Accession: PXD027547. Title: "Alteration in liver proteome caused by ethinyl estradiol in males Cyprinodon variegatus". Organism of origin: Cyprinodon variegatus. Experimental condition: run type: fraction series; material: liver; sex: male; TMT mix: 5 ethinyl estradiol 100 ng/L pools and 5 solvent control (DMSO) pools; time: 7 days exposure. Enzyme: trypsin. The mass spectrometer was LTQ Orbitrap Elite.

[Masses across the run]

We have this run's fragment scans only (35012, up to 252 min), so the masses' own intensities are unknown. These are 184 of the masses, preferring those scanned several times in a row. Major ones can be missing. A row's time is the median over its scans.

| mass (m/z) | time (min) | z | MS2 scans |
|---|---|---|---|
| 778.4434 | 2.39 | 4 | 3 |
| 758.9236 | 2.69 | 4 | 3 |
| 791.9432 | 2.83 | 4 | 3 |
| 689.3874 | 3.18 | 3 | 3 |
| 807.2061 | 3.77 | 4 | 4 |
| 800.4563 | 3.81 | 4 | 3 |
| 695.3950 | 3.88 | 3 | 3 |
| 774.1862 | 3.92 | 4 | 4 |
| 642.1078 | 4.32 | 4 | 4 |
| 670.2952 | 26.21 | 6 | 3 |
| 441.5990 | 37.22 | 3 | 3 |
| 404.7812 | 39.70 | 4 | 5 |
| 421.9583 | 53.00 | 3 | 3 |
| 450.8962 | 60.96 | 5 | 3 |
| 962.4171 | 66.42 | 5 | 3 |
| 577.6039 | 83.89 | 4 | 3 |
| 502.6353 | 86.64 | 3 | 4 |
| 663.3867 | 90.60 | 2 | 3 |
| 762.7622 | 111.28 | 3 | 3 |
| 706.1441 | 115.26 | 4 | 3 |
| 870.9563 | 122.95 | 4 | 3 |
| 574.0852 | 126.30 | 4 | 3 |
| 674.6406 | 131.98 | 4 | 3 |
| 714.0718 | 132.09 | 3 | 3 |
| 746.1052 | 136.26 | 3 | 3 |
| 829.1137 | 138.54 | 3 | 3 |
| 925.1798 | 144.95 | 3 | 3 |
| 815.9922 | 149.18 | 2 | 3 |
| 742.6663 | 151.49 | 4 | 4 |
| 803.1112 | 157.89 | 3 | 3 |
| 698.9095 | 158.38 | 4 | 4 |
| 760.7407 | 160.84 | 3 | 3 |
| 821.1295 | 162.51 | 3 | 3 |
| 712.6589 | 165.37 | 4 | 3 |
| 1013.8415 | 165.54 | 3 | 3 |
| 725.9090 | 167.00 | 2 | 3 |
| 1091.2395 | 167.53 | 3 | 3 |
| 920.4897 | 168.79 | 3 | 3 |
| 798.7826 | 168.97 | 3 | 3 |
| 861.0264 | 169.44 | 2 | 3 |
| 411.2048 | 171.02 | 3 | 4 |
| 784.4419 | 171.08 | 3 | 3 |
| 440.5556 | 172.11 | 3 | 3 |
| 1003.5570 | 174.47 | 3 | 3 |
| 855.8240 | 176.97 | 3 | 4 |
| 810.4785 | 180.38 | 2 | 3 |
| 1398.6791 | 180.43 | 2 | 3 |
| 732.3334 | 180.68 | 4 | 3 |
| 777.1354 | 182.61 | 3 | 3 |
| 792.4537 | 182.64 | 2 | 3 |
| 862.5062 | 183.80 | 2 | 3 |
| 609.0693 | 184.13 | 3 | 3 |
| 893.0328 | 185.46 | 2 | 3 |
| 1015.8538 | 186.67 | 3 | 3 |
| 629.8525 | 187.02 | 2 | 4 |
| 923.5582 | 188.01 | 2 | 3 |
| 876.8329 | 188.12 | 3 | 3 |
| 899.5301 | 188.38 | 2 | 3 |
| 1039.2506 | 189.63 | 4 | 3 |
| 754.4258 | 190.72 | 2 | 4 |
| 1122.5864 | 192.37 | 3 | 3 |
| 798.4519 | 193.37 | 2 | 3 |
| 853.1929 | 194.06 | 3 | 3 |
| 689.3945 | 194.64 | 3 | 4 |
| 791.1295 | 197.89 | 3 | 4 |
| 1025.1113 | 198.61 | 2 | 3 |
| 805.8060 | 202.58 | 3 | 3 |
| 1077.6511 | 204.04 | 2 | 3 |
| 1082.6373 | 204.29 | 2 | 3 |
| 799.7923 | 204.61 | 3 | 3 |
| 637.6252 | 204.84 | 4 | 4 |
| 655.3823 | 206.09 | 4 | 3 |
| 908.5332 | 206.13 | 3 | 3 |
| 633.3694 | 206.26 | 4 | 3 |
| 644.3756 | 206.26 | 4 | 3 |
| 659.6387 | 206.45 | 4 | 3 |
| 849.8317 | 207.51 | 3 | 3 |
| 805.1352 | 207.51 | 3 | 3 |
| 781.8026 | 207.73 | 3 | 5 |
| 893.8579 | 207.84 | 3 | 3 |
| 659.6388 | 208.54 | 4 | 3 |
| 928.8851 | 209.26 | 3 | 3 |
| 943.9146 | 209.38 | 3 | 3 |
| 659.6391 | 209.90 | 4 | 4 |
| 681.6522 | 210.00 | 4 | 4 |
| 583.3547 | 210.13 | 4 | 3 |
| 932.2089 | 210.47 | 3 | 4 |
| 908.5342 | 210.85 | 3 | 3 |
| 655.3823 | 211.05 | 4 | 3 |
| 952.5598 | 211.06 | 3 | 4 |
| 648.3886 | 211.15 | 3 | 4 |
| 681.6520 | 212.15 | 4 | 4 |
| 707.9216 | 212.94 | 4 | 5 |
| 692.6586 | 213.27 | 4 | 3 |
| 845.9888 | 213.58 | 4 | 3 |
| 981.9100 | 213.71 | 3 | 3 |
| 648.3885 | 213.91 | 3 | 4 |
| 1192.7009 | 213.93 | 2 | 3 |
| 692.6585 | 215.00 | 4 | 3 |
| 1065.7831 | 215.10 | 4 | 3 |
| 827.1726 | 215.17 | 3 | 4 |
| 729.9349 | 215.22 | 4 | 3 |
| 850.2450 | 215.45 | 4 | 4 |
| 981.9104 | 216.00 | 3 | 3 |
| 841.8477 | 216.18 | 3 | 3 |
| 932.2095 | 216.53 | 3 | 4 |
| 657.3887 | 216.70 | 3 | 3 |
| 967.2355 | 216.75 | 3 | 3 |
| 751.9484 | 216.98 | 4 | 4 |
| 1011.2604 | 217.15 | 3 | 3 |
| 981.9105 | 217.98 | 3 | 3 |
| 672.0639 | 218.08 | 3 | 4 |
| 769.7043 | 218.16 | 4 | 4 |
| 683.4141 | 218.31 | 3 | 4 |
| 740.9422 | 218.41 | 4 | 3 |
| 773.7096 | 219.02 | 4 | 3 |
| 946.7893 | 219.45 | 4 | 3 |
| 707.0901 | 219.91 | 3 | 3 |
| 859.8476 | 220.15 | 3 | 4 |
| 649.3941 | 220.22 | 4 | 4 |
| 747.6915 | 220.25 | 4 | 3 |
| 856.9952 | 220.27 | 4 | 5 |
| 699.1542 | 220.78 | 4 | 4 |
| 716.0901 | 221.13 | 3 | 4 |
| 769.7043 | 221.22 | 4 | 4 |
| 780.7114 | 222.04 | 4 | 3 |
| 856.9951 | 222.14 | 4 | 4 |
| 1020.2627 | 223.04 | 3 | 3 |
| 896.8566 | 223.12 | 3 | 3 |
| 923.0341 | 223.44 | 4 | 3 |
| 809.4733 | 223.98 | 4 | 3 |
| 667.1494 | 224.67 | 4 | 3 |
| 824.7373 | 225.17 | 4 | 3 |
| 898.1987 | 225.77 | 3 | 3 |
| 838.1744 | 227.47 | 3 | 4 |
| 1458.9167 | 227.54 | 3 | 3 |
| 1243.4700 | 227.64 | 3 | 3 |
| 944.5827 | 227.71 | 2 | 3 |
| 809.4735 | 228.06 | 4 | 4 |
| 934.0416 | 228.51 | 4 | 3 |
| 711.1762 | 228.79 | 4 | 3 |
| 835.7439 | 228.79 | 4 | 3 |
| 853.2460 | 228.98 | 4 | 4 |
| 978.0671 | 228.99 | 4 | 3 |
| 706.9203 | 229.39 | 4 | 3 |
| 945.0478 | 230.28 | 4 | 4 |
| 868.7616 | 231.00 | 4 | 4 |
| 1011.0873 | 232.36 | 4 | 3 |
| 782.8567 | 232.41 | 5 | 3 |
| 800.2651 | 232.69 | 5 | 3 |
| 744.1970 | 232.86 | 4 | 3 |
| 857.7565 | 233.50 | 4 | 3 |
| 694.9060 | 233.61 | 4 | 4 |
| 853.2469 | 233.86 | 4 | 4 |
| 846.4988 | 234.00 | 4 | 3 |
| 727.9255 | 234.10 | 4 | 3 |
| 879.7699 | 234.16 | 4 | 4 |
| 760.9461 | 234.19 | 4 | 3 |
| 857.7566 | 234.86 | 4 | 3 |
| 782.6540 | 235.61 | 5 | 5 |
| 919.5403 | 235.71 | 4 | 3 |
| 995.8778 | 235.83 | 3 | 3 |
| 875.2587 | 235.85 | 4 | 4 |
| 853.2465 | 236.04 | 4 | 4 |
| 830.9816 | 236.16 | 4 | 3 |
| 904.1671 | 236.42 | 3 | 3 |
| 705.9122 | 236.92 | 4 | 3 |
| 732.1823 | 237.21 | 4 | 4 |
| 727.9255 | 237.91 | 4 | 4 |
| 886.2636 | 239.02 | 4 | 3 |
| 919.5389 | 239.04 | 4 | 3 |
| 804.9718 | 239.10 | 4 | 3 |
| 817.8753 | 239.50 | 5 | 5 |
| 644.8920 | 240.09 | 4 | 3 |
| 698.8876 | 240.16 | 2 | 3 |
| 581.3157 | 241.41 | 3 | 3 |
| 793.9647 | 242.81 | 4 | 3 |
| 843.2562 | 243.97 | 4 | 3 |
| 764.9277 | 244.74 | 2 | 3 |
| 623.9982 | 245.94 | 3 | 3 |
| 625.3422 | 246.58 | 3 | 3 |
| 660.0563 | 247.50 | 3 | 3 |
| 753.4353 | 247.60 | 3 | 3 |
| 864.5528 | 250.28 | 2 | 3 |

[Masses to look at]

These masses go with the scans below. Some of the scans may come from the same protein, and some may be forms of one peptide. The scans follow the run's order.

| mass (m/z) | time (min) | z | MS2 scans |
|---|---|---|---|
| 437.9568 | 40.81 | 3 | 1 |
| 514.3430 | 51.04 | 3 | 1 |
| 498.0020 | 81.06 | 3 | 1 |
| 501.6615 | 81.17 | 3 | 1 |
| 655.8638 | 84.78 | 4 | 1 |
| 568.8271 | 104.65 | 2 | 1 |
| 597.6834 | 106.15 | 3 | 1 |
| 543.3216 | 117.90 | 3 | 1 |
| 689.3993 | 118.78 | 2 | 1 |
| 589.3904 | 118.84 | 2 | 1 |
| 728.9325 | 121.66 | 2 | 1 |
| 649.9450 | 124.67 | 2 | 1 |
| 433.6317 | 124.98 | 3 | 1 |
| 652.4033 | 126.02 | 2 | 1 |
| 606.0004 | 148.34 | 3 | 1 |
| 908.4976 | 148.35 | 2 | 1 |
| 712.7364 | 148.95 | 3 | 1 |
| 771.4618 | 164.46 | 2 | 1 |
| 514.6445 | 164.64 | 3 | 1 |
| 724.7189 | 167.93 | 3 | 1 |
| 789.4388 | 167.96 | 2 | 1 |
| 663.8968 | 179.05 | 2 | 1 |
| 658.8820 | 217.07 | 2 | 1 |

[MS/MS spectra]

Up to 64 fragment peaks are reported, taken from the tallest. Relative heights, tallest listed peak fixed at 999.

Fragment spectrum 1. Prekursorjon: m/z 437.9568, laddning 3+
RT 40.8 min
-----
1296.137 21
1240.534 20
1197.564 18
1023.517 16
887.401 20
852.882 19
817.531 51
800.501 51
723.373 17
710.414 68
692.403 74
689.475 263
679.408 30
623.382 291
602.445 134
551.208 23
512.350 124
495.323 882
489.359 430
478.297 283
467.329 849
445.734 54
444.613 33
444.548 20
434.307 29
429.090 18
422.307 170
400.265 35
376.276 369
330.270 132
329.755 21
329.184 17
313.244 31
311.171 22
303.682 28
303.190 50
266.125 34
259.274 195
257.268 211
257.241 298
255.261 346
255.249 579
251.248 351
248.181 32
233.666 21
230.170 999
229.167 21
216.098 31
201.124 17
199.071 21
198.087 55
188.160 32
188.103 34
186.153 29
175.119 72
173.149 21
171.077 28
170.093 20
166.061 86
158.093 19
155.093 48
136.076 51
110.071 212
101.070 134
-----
Top hit: K(+229.16)HQSLLK(+229.16), probability 0.85
From: 40S ribosomal protein S15 (A0A3Q2EC56)
Assignments:
376.28 y1+
489.36 y2+
602.45 y3+
689.48 y4+
817.53 y5+
495.32 b2+
623.38 b3+
710.41 b4+
800.50 y5-NH3+
400.27 y5-H2O++
478.30 b2-NH3+
303.19 b3-H2O++
303.68 b3-NH3++
692.40 b4-H2O+
330.27 a1+
467.33 a2+
188.10 internal QS-CO
198.09 internal QS-H2O
201.12 internal SL
216.10 internal QS
266.13 internal HQ
311.17 internal QSL-H2O
329.18 internal QSL
101.07 Imm-Q
110.07 Imm-H
230.17 intact tag

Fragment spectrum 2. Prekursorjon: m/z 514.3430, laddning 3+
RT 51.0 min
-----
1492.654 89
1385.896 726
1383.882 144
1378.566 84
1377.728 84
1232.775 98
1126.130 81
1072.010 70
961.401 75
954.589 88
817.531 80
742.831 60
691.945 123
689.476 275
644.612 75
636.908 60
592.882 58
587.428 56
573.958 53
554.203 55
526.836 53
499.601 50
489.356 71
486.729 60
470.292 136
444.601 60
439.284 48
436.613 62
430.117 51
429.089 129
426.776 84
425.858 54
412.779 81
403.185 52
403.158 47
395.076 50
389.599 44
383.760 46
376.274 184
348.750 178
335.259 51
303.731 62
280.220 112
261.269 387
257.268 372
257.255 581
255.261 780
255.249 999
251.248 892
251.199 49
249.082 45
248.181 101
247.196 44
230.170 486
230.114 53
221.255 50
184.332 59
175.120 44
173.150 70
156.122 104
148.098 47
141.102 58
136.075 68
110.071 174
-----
Against scan 1, the neutral mass is about 229.16 Da heavier. The peaks in common include scan 1's y1+, y2+, y4+ and y5+.
Top hit: (+229.16)-K(+229.16)HQSLLK(+229.16), probability 0.90
From: 40S ribosomal protein S15 (A0A3Q2EC56)
Assignments:
376.27 y1+
489.36 y2+
689.48 y4+
817.53 y5+
954.59 y6+
587.43 b1+
426.78 b3++
470.29 b4++
526.84 b5++
110.07 Imm-H
230.17 intact tag

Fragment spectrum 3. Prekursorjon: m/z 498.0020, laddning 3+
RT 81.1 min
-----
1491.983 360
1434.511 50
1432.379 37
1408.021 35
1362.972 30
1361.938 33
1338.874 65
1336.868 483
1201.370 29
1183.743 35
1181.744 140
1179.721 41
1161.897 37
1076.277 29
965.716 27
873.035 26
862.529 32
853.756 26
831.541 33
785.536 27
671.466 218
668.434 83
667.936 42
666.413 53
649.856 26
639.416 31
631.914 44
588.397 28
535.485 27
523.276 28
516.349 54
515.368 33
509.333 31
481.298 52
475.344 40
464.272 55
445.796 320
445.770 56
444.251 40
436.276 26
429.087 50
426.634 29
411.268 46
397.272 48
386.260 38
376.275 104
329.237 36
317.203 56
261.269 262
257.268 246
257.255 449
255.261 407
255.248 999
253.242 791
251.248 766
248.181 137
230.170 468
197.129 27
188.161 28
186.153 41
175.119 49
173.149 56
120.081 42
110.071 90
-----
Top hit: (+229.16)-SFK(+229.16)PVVK(+229.16), probability 0.70
From: Neutral cholesterol ester hydrolase 1 (NCEH1, A0A3Q2CGP6), if the peptide is right
Assignments:
376.28 y1+
475.34 y2+
671.47 y4+
588.40 y6++
317.20 b1+
464.27 b2+
411.27 b3++
509.33 b5++
436.28 a2+
1491.98 p+
120.08 Imm-F
230.17 intact tag

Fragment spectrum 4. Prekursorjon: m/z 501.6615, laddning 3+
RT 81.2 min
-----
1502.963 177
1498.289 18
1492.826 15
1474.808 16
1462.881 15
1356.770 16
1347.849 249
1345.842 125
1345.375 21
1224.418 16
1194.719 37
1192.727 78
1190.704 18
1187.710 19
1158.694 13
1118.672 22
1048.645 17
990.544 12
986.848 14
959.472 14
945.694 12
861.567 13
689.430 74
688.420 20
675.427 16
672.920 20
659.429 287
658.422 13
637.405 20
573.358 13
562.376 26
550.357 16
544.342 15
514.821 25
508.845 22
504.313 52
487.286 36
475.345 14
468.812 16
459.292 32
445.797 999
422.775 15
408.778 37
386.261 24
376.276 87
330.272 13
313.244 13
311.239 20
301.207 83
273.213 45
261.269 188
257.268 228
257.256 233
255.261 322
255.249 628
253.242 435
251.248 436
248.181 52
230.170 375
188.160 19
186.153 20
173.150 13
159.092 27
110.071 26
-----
Top hit: (+229.16)-AWK(+229.16)PSVK(+229.16), probability 0.90
From: Eukaryotic translation initiation factor 4 gamma 1 (A0A3Q2DMG8)
Assignments:
376.28 y1+
475.35 y2+
562.38 y3+
659.43 y4+
508.85 y5++
301.21 b1+
487.29 b2+
422.78 b3++
514.82 b5++
273.21 a1+
459.29 a2+
1502.96 p+
159.09 Imm-W
230.17 intact tag

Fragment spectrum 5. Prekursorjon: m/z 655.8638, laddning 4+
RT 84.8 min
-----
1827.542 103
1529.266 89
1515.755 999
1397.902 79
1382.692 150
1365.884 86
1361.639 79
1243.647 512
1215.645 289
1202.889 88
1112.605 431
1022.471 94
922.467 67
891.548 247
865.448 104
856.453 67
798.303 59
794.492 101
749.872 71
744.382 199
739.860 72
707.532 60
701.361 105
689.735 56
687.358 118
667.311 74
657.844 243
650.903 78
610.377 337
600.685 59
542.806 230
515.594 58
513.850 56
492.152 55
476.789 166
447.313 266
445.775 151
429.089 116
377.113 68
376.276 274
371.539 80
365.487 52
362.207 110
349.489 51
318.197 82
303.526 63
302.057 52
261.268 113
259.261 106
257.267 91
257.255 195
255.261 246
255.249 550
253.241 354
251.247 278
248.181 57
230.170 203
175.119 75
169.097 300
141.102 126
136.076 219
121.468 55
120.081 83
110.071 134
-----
Top hit: (+229.16)-K(+229.16)HNNC(+57.02)MASNLTPAIYAK(+229.16), probability 0.99
From: Creatine kinase U-type, mitochondrial (A0A3Q2DYS4)
Assignments:
376.28 y1+
447.31 y2+
610.38 y3+
794.49 y5+
891.55 y6+
476.79 b4++
318.20 b4+++
1112.61 b5+
371.54 b5+++
1243.65 b6+
657.84 b7++
701.36 b8++
1515.76 b9+
865.45 b11++
749.87 b9-NH3++
1215.65 a6+
141.10 internal PA-CO
169.10 internal PA
110.07 Imm-H
136.08 Imm-Y
230.17 intact tag

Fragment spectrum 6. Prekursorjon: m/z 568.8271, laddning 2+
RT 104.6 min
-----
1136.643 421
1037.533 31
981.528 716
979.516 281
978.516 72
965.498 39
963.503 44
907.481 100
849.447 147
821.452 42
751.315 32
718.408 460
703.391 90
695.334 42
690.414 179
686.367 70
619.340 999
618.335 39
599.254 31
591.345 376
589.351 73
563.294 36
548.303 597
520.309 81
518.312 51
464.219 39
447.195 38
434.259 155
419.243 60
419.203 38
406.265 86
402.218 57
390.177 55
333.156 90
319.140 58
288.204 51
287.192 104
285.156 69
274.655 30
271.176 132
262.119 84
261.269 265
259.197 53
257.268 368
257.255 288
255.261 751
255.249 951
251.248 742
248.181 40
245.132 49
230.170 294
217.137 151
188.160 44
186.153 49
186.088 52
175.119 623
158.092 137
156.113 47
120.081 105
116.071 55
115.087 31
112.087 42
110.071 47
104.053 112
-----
Top hit: (+229.16)-GFNAVMLR, probability 0.99
From: Mitochondrial carnitine/acylcarnitine carrier protein (A0A3Q2CPA1)
Assignments:
175.12 y1+
288.20 y2+
419.24 y3+
518.31 y4+
589.35 y5+
703.39 y6+
287.19 b1+
434.26 b2+
548.30 b3+
619.34 b4+
718.41 b5+
849.45 b6+
158.09 y1-NH3+
271.18 y2-NH3+
402.22 y3-NH3+
686.37 y6-NH3+
259.20 a1+
406.27 a2+
520.31 a3+
591.35 a4+
690.41 a5+
821.45 a6+
1136.64 p+
285.16 internal NAV
333.16 internal FNA
104.05 Imm-M
112.09 Imm-R-NH3
120.08 Imm-F
230.17 intact tag

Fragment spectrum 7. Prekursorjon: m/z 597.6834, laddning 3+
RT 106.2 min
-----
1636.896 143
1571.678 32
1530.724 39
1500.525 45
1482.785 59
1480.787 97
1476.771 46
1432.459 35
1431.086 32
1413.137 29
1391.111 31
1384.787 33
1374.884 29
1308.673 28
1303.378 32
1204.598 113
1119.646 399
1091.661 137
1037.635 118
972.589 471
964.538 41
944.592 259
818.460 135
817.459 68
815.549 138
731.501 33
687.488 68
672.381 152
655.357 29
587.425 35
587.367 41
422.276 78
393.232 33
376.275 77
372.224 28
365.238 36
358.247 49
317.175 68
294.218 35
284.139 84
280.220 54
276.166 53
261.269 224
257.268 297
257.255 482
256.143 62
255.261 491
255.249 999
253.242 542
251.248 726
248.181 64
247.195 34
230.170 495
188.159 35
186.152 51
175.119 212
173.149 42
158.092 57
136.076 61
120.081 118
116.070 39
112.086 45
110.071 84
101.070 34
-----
Top hit: (+229.16)-K(+229.16)QQEFPWLTR, probability 0.99
From: 2-hydroxyacyl-CoA lyase 1 (A0A3Q2E3F3)
Assignments:
175.12 y1+
276.17 y2+
672.38 y5+
1204.60 y9+
587.43 b1+
294.22 b1++
358.25 b2++
422.28 b3++
972.59 b4+
1119.65 b5+
158.09 y1-NH3+
372.22 y3-NH3+
655.36 y5-NH3+
1384.79 b7-H2O+
687.49 a2+
815.55 a3+
944.59 a4+
1091.66 a5+
101.07 Imm-Q
112.09 Imm-R-NH3
120.08 Imm-F
230.17 intact tag

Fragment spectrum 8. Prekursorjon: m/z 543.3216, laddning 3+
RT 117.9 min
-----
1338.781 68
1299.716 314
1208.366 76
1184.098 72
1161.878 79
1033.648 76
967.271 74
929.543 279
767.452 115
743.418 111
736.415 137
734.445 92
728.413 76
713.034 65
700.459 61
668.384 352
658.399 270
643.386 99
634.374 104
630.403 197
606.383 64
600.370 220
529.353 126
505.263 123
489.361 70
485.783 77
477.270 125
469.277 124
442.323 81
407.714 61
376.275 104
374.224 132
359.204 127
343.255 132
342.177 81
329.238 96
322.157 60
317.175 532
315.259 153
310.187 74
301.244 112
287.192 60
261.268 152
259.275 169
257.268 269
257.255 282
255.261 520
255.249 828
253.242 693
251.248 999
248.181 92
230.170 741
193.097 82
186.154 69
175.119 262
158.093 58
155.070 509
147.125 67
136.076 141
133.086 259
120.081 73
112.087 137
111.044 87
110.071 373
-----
Top hit: (+229.16)-VLSEWVGLRPSR, probability 0.85
From: D-aspartate oxidase (A0A3Q2CRV0)
Assignments:
175.12 y1+
359.20 y3+
485.78 y8++
1299.72 y11+
329.24 b1+
442.32 b2+
529.35 b3+
658.40 b4+
158.09 y1-NH3+
342.18 y3-NH3+
668.38 y6-NH3+
767.45 y7-NH3+
477.27 y8-NH3++
301.24 a1+
630.40 a4+
112.09 Imm-R-NH3
230.17 intact tag

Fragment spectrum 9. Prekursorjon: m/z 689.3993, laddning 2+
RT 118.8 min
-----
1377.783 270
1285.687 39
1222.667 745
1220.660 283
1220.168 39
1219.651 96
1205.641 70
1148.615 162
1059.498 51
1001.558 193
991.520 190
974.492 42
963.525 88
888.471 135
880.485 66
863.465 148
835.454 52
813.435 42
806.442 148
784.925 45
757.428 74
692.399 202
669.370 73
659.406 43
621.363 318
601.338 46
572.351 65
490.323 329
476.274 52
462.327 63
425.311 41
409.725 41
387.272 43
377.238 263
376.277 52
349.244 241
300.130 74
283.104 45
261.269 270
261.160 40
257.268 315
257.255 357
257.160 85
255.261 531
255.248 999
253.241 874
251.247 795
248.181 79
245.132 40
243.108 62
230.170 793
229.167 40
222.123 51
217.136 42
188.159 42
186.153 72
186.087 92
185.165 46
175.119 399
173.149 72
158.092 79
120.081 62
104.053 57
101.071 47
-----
Top hit: (+229.16)-FLMANGQLVR, probability 0.99
From: Rab GDP dissociation inhibitor (A0A3Q2CAZ5)
Assignments:
175.12 y1+
387.27 y3+
572.35 y5+
757.43 y7+
888.47 y8+
1001.56 y9+
377.24 b1+
490.32 b2+
621.36 b3+
692.40 b4+
806.44 b5+
863.47 b6+
991.52 b7+
158.09 y1-NH3+
257.16 y2-NH3+
669.37 y6-NH3+
974.49 b7-NH3+
349.24 a1+
462.33 a2+
963.53 a7+
1377.78 p+
243.11 internal ANG
300.13 internal NGQ
101.07 Imm-Q
104.05 Imm-M
120.08 Imm-F
230.17 intact tag

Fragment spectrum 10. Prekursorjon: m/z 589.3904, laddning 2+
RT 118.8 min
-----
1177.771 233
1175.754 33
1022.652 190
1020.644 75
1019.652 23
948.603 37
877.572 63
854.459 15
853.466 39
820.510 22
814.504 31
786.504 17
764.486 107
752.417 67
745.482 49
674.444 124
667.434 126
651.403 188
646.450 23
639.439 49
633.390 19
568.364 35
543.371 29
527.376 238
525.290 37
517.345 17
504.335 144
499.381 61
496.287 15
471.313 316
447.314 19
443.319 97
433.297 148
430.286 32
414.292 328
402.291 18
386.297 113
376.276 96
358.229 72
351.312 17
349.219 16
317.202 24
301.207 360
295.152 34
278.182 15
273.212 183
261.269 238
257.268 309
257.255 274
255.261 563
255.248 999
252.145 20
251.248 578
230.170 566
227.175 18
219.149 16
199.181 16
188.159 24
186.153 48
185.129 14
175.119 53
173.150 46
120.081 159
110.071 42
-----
Top hit: (+229.16)-ALLFAGK(+229.16), probability 0.99
From: Asparagine--tRNA ligase, cytoplasmic (A0A3Q2CLR7)
Assignments:
376.28 y1+
433.30 y2+
504.34 y3+
651.40 y4+
764.49 y5+
877.57 y6+
301.21 b1+
414.29 b2+
527.38 b3+
674.44 b4+
745.48 b5+
633.39 y4-H2O+
273.21 a1+
386.30 a2+
499.38 a3+
646.45 a4+
1177.77 p+
120.08 Imm-F
230.17 intact tag

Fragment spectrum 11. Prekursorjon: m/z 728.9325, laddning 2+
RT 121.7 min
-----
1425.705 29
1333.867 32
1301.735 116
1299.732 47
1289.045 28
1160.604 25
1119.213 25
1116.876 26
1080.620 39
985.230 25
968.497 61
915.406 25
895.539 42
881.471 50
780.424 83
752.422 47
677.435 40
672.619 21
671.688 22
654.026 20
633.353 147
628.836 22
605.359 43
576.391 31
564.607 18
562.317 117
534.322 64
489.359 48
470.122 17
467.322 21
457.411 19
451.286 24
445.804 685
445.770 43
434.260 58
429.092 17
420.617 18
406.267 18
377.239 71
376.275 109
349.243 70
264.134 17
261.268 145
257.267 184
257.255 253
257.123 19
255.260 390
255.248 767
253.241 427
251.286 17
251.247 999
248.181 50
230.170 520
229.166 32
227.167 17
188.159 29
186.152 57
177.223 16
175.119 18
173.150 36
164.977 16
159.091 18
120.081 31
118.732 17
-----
Top hit: (+229.16)-FGQAFTSIK(+229.16), probability 0.99
From: D-aspartate oxidase (A0A3Q2CRV0)
Assignments:
376.28 y1+
489.36 y2+
576.39 y3+
677.44 y4+
895.54 y6+
1080.62 y8+
377.24 b1+
434.26 b2+
562.32 b3+
633.35 b4+
780.42 b5+
881.47 b6+
968.50 b7+
349.24 a1+
406.27 a2+
534.32 a3+
605.36 a4+
120.08 Imm-F
230.17 intact tag

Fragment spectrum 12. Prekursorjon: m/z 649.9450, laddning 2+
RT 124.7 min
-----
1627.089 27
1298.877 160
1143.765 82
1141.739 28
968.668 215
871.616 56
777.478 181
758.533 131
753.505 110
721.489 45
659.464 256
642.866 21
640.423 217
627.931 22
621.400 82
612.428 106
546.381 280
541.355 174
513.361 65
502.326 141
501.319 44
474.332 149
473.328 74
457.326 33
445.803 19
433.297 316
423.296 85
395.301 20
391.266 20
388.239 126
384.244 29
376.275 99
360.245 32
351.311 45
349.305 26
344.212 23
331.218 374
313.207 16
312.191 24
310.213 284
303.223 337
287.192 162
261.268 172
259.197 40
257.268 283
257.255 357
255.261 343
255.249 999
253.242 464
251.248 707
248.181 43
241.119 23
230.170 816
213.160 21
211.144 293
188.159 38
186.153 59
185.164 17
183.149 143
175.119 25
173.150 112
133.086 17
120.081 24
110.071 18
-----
Top hit: (+229.16)-TPLVIIGK(+229.16), probability 0.99
From: 2-hydroxyacyl-CoA lyase 1 (A0A3Q2E3F3)
Assignments:
376.28 y1+
433.30 y2+
546.38 y3+
659.46 y4+
758.53 y5+
871.62 y6+
968.67 y7+
331.22 b1+
541.36 b3+
640.42 b4+
753.51 b5+
303.22 a1+
513.36 a3+
612.43 a4+
1298.88 p+
310.21 internal PLV
423.30 internal PLVI
230.17 intact tag

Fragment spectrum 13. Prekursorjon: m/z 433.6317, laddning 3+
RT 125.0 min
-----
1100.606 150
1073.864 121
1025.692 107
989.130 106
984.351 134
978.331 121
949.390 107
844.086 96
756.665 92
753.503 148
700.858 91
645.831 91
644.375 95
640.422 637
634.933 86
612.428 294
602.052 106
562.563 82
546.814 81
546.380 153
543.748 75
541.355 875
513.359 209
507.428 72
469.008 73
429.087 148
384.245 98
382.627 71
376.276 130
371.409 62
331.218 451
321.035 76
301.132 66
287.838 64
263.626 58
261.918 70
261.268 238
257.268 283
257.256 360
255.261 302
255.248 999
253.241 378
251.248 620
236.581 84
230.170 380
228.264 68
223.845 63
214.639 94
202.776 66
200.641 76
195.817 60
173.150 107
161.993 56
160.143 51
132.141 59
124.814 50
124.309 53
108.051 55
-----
The same neutral mass as scan 12, at another charge and at about the same time. The peaks in common include scan 12's b1+, b3+, b4+, b5+, y1+ and y3+.
Top hit: (+229.16)-TPLVIIGK(+229.16), probability 0.95
From: 2-hydroxyacyl-CoA lyase 1 (A0A3Q2E3F3)
Assignments:
376.28 y1+
546.38 y3+
331.22 b1+
541.36 b3+
640.42 b4+
753.50 b5+
513.36 a3+
612.43 a4+
230.17 intact tag

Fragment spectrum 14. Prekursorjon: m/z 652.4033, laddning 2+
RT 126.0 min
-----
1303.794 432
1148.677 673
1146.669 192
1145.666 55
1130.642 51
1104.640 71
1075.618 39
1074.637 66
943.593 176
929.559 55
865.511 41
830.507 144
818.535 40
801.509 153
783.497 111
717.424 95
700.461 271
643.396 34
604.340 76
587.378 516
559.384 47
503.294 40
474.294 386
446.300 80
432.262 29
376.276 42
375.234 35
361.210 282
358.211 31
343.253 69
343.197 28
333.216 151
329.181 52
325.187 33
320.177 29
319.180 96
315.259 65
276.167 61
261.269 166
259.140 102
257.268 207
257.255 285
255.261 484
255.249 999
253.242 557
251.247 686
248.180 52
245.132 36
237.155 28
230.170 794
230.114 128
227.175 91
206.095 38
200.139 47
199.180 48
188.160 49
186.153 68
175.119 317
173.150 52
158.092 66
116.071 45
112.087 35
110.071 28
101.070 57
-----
Top hit: (+229.16)-MLLITQVTR, probability 0.99
From: Rab GDP dissociation inhibitor (A0A3Q2CAZ5)
Assignments:
175.12 y1+
276.17 y2+
375.23 y3+
503.29 y4+
604.34 y5+
717.42 y6+
830.51 y7+
943.59 y8+
361.21 b1+
474.29 b2+
587.38 b3+
700.46 b4+
801.51 b5+
929.56 b6+
158.09 y1-NH3+
259.14 y2-NH3+
358.21 y3-NH3+
783.50 b5-H2O+
333.22 a1+
446.30 a2+
559.38 a3+
643.40 p-H2O++
1303.79 p+
325.19 internal ITQ-H2O
329.18 internal TQV
343.20 internal ITQ
101.07 Imm-Q
112.09 Imm-R-NH3
230.17 intact tag

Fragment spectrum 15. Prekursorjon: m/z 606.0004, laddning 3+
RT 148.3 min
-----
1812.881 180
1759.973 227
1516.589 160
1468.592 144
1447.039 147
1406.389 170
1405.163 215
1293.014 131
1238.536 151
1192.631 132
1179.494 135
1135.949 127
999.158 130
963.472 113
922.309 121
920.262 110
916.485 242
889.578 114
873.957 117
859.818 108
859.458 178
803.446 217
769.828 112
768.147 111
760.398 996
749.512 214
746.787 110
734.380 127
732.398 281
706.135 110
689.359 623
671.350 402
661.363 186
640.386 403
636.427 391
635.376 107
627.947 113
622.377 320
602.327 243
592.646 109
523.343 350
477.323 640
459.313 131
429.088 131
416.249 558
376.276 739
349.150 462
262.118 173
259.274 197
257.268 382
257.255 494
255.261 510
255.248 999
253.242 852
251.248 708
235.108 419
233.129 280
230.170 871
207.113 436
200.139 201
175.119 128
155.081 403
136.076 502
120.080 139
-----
Top hit: (+229.16)-WWSAVGPYYTK(+229.16), probability 0.99
From: Uncharacterized protein (A0A3Q2DPA9)
Assignments:
376.28 y1+
477.32 y2+
640.39 y3+
803.45 y4+
416.25 b1+
602.33 b2+
689.36 b3+
760.40 b4+
859.46 b5+
916.49 b6+
459.31 y2-H2O+
622.38 y3-H2O+
671.35 b3-H2O+
661.36 a3+
732.40 a4+
136.08 Imm-Y
230.17 intact tag

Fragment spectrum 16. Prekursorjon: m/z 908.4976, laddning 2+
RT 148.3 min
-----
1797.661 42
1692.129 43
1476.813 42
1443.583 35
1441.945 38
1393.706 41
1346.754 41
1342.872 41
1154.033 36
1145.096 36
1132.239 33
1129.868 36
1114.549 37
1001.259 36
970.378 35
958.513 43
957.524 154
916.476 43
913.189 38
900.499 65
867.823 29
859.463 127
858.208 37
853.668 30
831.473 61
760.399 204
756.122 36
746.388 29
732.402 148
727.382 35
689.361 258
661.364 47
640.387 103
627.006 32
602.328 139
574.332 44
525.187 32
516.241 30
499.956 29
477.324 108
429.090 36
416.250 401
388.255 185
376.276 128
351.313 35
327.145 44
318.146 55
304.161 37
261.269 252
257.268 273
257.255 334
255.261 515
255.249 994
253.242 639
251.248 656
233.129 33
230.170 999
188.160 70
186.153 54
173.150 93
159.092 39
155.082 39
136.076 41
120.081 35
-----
The same neutral mass as scan 15, at another charge and at about the same time. Shared peaks include scan 15's b1+, b2+, b3+, b4+, b5+, y1+, y2+ and y3+.
Top hit: (+229.16)-WWSAVGPYYTK(+229.16), probability 0.99
From: Uncharacterized protein (A0A3Q2DPA9)
Assignments:
376.28 y1+
477.32 y2+
640.39 y3+
900.50 y5+
957.52 y6+
416.25 b1+
602.33 b2+
689.36 b3+
760.40 b4+
859.46 b5+
388.26 a1+
574.33 a2+
661.36 a3+
732.40 a4+
831.47 a5+
318.15 internal GPY
136.08 Imm-Y
159.09 Imm-W
230.17 intact tag

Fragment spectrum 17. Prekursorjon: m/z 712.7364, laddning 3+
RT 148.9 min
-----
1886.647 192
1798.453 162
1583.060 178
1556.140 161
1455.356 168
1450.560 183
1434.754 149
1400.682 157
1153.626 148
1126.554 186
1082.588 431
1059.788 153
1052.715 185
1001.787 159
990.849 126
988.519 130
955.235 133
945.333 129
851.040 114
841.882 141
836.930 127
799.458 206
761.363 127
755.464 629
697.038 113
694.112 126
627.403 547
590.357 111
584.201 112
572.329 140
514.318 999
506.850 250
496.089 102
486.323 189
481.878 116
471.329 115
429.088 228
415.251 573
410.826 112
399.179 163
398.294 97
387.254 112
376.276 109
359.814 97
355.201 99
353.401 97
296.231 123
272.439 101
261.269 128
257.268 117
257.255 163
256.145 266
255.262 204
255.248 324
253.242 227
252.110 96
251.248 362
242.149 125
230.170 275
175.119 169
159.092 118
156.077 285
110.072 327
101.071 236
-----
Top hit: (+229.16)-GQVLQVEAPWLNHFIR, probability 0.99
From: D-aspartate oxidase (A0A3Q2CRV0)
Assignments:
175.12 y1+
572.33 y4+
799.46 y6+
1082.59 y8+
1153.63 y9+
415.25 b2+
514.32 b3+
627.40 b4+
755.46 b5+
387.25 a2+
486.32 a3+
399.18 internal NHF
101.07 Imm-Q
110.07 Imm-H
159.09 Imm-W
230.17 intact tag

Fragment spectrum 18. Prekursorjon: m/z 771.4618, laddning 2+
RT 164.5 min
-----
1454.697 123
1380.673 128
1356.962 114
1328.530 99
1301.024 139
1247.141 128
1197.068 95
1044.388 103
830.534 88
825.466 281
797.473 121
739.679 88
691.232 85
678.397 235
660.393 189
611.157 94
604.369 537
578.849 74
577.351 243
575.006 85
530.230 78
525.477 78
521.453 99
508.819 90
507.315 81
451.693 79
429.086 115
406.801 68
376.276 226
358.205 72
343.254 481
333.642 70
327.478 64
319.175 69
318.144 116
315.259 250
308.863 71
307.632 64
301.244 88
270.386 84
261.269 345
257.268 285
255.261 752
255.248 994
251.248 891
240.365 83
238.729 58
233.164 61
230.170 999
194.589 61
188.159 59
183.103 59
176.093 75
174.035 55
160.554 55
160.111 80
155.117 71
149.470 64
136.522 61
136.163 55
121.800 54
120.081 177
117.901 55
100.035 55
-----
Top hit: (+229.16)-LFSTFIPMK(+229.16), probability 0.95
From: Proteasome activator complex subunit 2 (A0A3Q2FGZ1)
Assignments:
376.28 y1+
507.32 y2+
604.37 y3+
343.25 b1+
577.35 b3+
678.40 b4+
825.47 b5+
660.39 b4-H2O+
315.26 a1+
797.47 a5+
120.08 Imm-F
230.17 intact tag

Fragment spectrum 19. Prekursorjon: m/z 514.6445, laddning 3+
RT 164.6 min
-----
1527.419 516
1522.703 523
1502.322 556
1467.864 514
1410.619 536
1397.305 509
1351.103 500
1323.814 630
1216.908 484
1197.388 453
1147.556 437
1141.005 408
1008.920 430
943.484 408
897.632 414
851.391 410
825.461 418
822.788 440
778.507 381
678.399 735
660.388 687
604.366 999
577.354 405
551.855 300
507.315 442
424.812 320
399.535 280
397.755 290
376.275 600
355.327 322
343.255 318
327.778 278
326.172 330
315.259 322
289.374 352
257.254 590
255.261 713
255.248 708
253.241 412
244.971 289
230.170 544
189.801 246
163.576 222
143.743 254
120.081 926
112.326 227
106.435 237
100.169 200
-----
Same neutral mass as scan 18, at another charge and at about the same time. Recurring here: that scan's b1+, b3+, b4+, b5+, y1+, y2+ and y3+.
Top hit: (+229.16)-LFSTFIPMK(+229.16), probability 0.98
From: Proteasome activator complex subunit 2 (A0A3Q2FGZ1)
Assignments:
376.28 y1+
507.32 y2+
604.37 y3+
343.26 b1+
577.35 b3+
678.40 b4+
825.46 b5+
660.39 b4-H2O+
315.26 a1+
120.08 Imm-F
230.17 intact tag

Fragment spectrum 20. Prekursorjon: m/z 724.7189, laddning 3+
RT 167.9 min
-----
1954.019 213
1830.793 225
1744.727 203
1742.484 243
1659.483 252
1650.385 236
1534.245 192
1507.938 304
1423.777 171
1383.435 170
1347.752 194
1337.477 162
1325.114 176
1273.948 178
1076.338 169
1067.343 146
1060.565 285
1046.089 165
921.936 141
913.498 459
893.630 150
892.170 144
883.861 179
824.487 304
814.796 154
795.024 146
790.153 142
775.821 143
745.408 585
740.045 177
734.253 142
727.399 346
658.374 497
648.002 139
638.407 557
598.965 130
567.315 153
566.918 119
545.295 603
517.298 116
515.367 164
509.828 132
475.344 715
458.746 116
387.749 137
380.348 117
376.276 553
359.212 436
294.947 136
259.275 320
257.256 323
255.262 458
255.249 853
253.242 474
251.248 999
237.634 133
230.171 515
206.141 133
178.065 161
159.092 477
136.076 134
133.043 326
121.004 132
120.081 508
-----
Top hit: (+229.16)-EWISPAFC(+57.02)QWYVK(+229.16), probability 0.99
From: Carboxypeptidase B (A0A3Q2G073)
Assignments:
376.28 y1+
475.34 y2+
638.41 y3+
824.49 y4+
359.21 b1+
545.30 b2+
658.37 b3+
745.41 b4+
913.50 b6+
1060.57 b7+
727.40 b4-H2O+
517.30 a2+
120.08 Imm-F
133.04 Imm-C(cam)
136.08 Imm-Y
159.09 Imm-W
230.17 intact tag

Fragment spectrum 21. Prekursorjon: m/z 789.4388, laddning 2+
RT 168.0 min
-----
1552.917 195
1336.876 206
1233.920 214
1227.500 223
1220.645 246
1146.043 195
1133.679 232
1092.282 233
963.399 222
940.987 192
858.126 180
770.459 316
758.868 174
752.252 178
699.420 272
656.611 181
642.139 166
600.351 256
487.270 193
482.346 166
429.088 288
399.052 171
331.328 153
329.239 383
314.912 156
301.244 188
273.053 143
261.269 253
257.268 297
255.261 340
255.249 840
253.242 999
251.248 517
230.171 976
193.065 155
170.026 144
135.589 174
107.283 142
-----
Top hit: (+229.16)-QEIVALMNAFGR, probability 0.85
From: Endoplasmic reticulum oxidoreductase 1 beta (A0A3Q2EBW9)
Assignments:
1220.65 y11+
487.27 b2+
600.35 b3+
699.42 b4+
770.46 b5+
230.17 intact tag

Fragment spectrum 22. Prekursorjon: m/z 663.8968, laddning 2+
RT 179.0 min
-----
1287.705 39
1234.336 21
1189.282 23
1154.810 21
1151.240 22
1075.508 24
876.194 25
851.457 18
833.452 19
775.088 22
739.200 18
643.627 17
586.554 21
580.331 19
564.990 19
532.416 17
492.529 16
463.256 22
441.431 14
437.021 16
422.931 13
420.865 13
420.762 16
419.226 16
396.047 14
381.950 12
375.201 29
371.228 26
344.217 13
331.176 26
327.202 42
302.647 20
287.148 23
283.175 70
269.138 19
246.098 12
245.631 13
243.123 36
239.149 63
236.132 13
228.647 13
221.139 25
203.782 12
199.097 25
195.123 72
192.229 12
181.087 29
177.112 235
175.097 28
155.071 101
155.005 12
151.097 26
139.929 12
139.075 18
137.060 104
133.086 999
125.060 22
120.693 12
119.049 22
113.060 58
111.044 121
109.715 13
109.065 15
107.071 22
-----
Top hit: unassigned

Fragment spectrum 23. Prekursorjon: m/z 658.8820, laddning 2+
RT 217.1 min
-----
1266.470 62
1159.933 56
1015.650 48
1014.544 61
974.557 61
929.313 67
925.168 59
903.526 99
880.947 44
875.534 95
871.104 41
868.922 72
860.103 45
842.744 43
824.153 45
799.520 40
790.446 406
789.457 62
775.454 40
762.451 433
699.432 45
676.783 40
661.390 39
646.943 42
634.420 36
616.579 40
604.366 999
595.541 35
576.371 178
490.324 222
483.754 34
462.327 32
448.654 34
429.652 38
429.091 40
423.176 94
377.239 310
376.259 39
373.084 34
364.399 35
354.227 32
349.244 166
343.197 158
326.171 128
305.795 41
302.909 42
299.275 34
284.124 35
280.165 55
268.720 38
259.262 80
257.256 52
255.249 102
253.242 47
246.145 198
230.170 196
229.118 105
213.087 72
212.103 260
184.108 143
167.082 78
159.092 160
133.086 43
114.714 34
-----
Top hit: (+229.16)-FLNWLAPNL, probability 0.99
From: Mitochondrial carnitine/acylcarnitine carrier protein (A0A3Q2CPA1)
Assignments:
246.15 y2+
343.20 y3+
377.24 b1+
490.32 b2+
604.37 b3+
790.45 b4+
903.53 b5+
974.56 b6+
229.12 y2-NH3+
326.17 y3-NH3+
349.24 a1+
462.33 a2+
576.37 a3+
762.45 a4+
875.53 a5+
184.11 internal PN-CO
212.10 internal PN
159.09 Imm-W
230.17 intact tag

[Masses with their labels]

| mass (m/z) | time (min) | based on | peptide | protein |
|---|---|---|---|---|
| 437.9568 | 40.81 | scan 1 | K(+229.16)HQSLLK(+229.16) | 40S ribosomal protein S15 (A0A3Q2EC56) |
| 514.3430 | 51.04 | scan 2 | (+229.16)-K(+229.16)HQSLLK(+229.16) | 40S ribosomal protein S15 (A0A3Q2EC56) |
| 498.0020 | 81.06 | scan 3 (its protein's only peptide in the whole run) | (+229.16)-SFK(+229.16)PVVK(+229.16) (uncertain) | NCEH1, if the peptide is right (rests on one peptide) |
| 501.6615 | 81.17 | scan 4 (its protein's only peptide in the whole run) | (+229.16)-AWK(+229.16)PSVK(+229.16) | Eukaryotic translation initiation factor 4 gamma 1 (A0A3Q2DMG8) (rests on one peptide) |
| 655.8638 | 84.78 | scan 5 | (+229.16)-K(+229.16)HNNC(+57.02)MASNLTPAIYAK(+229.16) | Creatine kinase U-type, mitochondrial (A0A3Q2DYS4) |
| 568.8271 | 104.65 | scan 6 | (+229.16)-GFNAVMLR | Mitochondrial carnitine/acylcarnitine carrier protein (A0A3Q2CPA1) |
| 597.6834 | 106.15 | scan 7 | (+229.16)-K(+229.16)QQEFPWLTR | 2-hydroxyacyl-CoA lyase 1 (A0A3Q2E3F3) |
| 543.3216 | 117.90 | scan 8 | (+229.16)-VLSEWVGLRPSR | D-aspartate oxidase (A0A3Q2CRV0) |
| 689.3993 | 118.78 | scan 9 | (+229.16)-FLMANGQLVR | Rab GDP dissociation inhibitor (A0A3Q2CAZ5) |
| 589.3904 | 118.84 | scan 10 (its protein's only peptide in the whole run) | (+229.16)-ALLFAGK(+229.16) | Asparagine--tRNA ligase, cytoplasmic (A0A3Q2CLR7) (rests on one peptide) |
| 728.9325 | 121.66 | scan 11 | (+229.16)-FGQAFTSIK(+229.16) | D-aspartate oxidase (A0A3Q2CRV0) |
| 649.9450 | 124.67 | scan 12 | (+229.16)-TPLVIIGK(+229.16) | 2-hydroxyacyl-CoA lyase 1 (A0A3Q2E3F3) |
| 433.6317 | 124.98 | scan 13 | (+229.16)-TPLVIIGK(+229.16) | 2-hydroxyacyl-CoA lyase 1 (A0A3Q2E3F3) |
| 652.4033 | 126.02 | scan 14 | (+229.16)-MLLITQVTR | Rab GDP dissociation inhibitor (A0A3Q2CAZ5) |
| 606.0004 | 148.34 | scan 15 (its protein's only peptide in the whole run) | (+229.16)-WWSAVGPYYTK(+229.16) | Uncharacterized protein (A0A3Q2DPA9) (rests on one peptide) |
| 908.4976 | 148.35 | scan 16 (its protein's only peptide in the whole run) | (+229.16)-WWSAVGPYYTK(+229.16) | Uncharacterized protein (A0A3Q2DPA9) (rests on one peptide) |
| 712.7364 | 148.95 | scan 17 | (+229.16)-GQVLQVEAPWLNHFIR | D-aspartate oxidase (A0A3Q2CRV0) |
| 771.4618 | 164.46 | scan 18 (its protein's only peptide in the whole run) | (+229.16)-LFSTFIPMK(+229.16) | Proteasome activator complex subunit 2 (A0A3Q2FGZ1) (rests on one peptide) |
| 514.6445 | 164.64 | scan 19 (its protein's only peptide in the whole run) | (+229.16)-LFSTFIPMK(+229.16) | Proteasome activator complex subunit 2 (A0A3Q2FGZ1) (rests on one peptide) |
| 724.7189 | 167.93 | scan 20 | (+229.16)-EWISPAFC(+57.02)QWYVK(+229.16) | Carboxypeptidase B (A0A3Q2G073) |
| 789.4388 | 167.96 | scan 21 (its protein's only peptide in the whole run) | (+229.16)-QEIVALMNAFGR | Endoplasmic reticulum oxidoreductase 1 beta (A0A3Q2EBW9) (rests on one peptide) |
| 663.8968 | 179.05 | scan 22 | unlabelled | - |
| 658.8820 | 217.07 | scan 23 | (+229.16)-FLNWLAPNL | Mitochondrial carnitine/acylcarnitine carrier protein (A0A3Q2CPA1) |

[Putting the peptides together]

- Scans 6 and 23: 2 peptides of Mitochondrial carnitine/acylcarnitine carrier protein (A0A3Q2CPA1). These scans cover residues 268-275 and 293-301 of its 301 residues.
- Scans 7, 12 and 13: 2 peptides of 2-hydroxyacyl-CoA lyase 1 (A0A3Q2E3F3). These scans cover residues 218-225 and 569-578 of its 581 residues.
- Scans 8, 11 and 17: 3 peptides of D-aspartate oxidase (A0A3Q2CRV0). These scans cover residues 132-140, 201-216 and 270-281 of its 338 residues.
- Scans 9 and 14: 2 peptides of Rab GDP dissociation inhibitor (A0A3Q2CAZ5). These scans cover residues 80-98 of its 263 residues.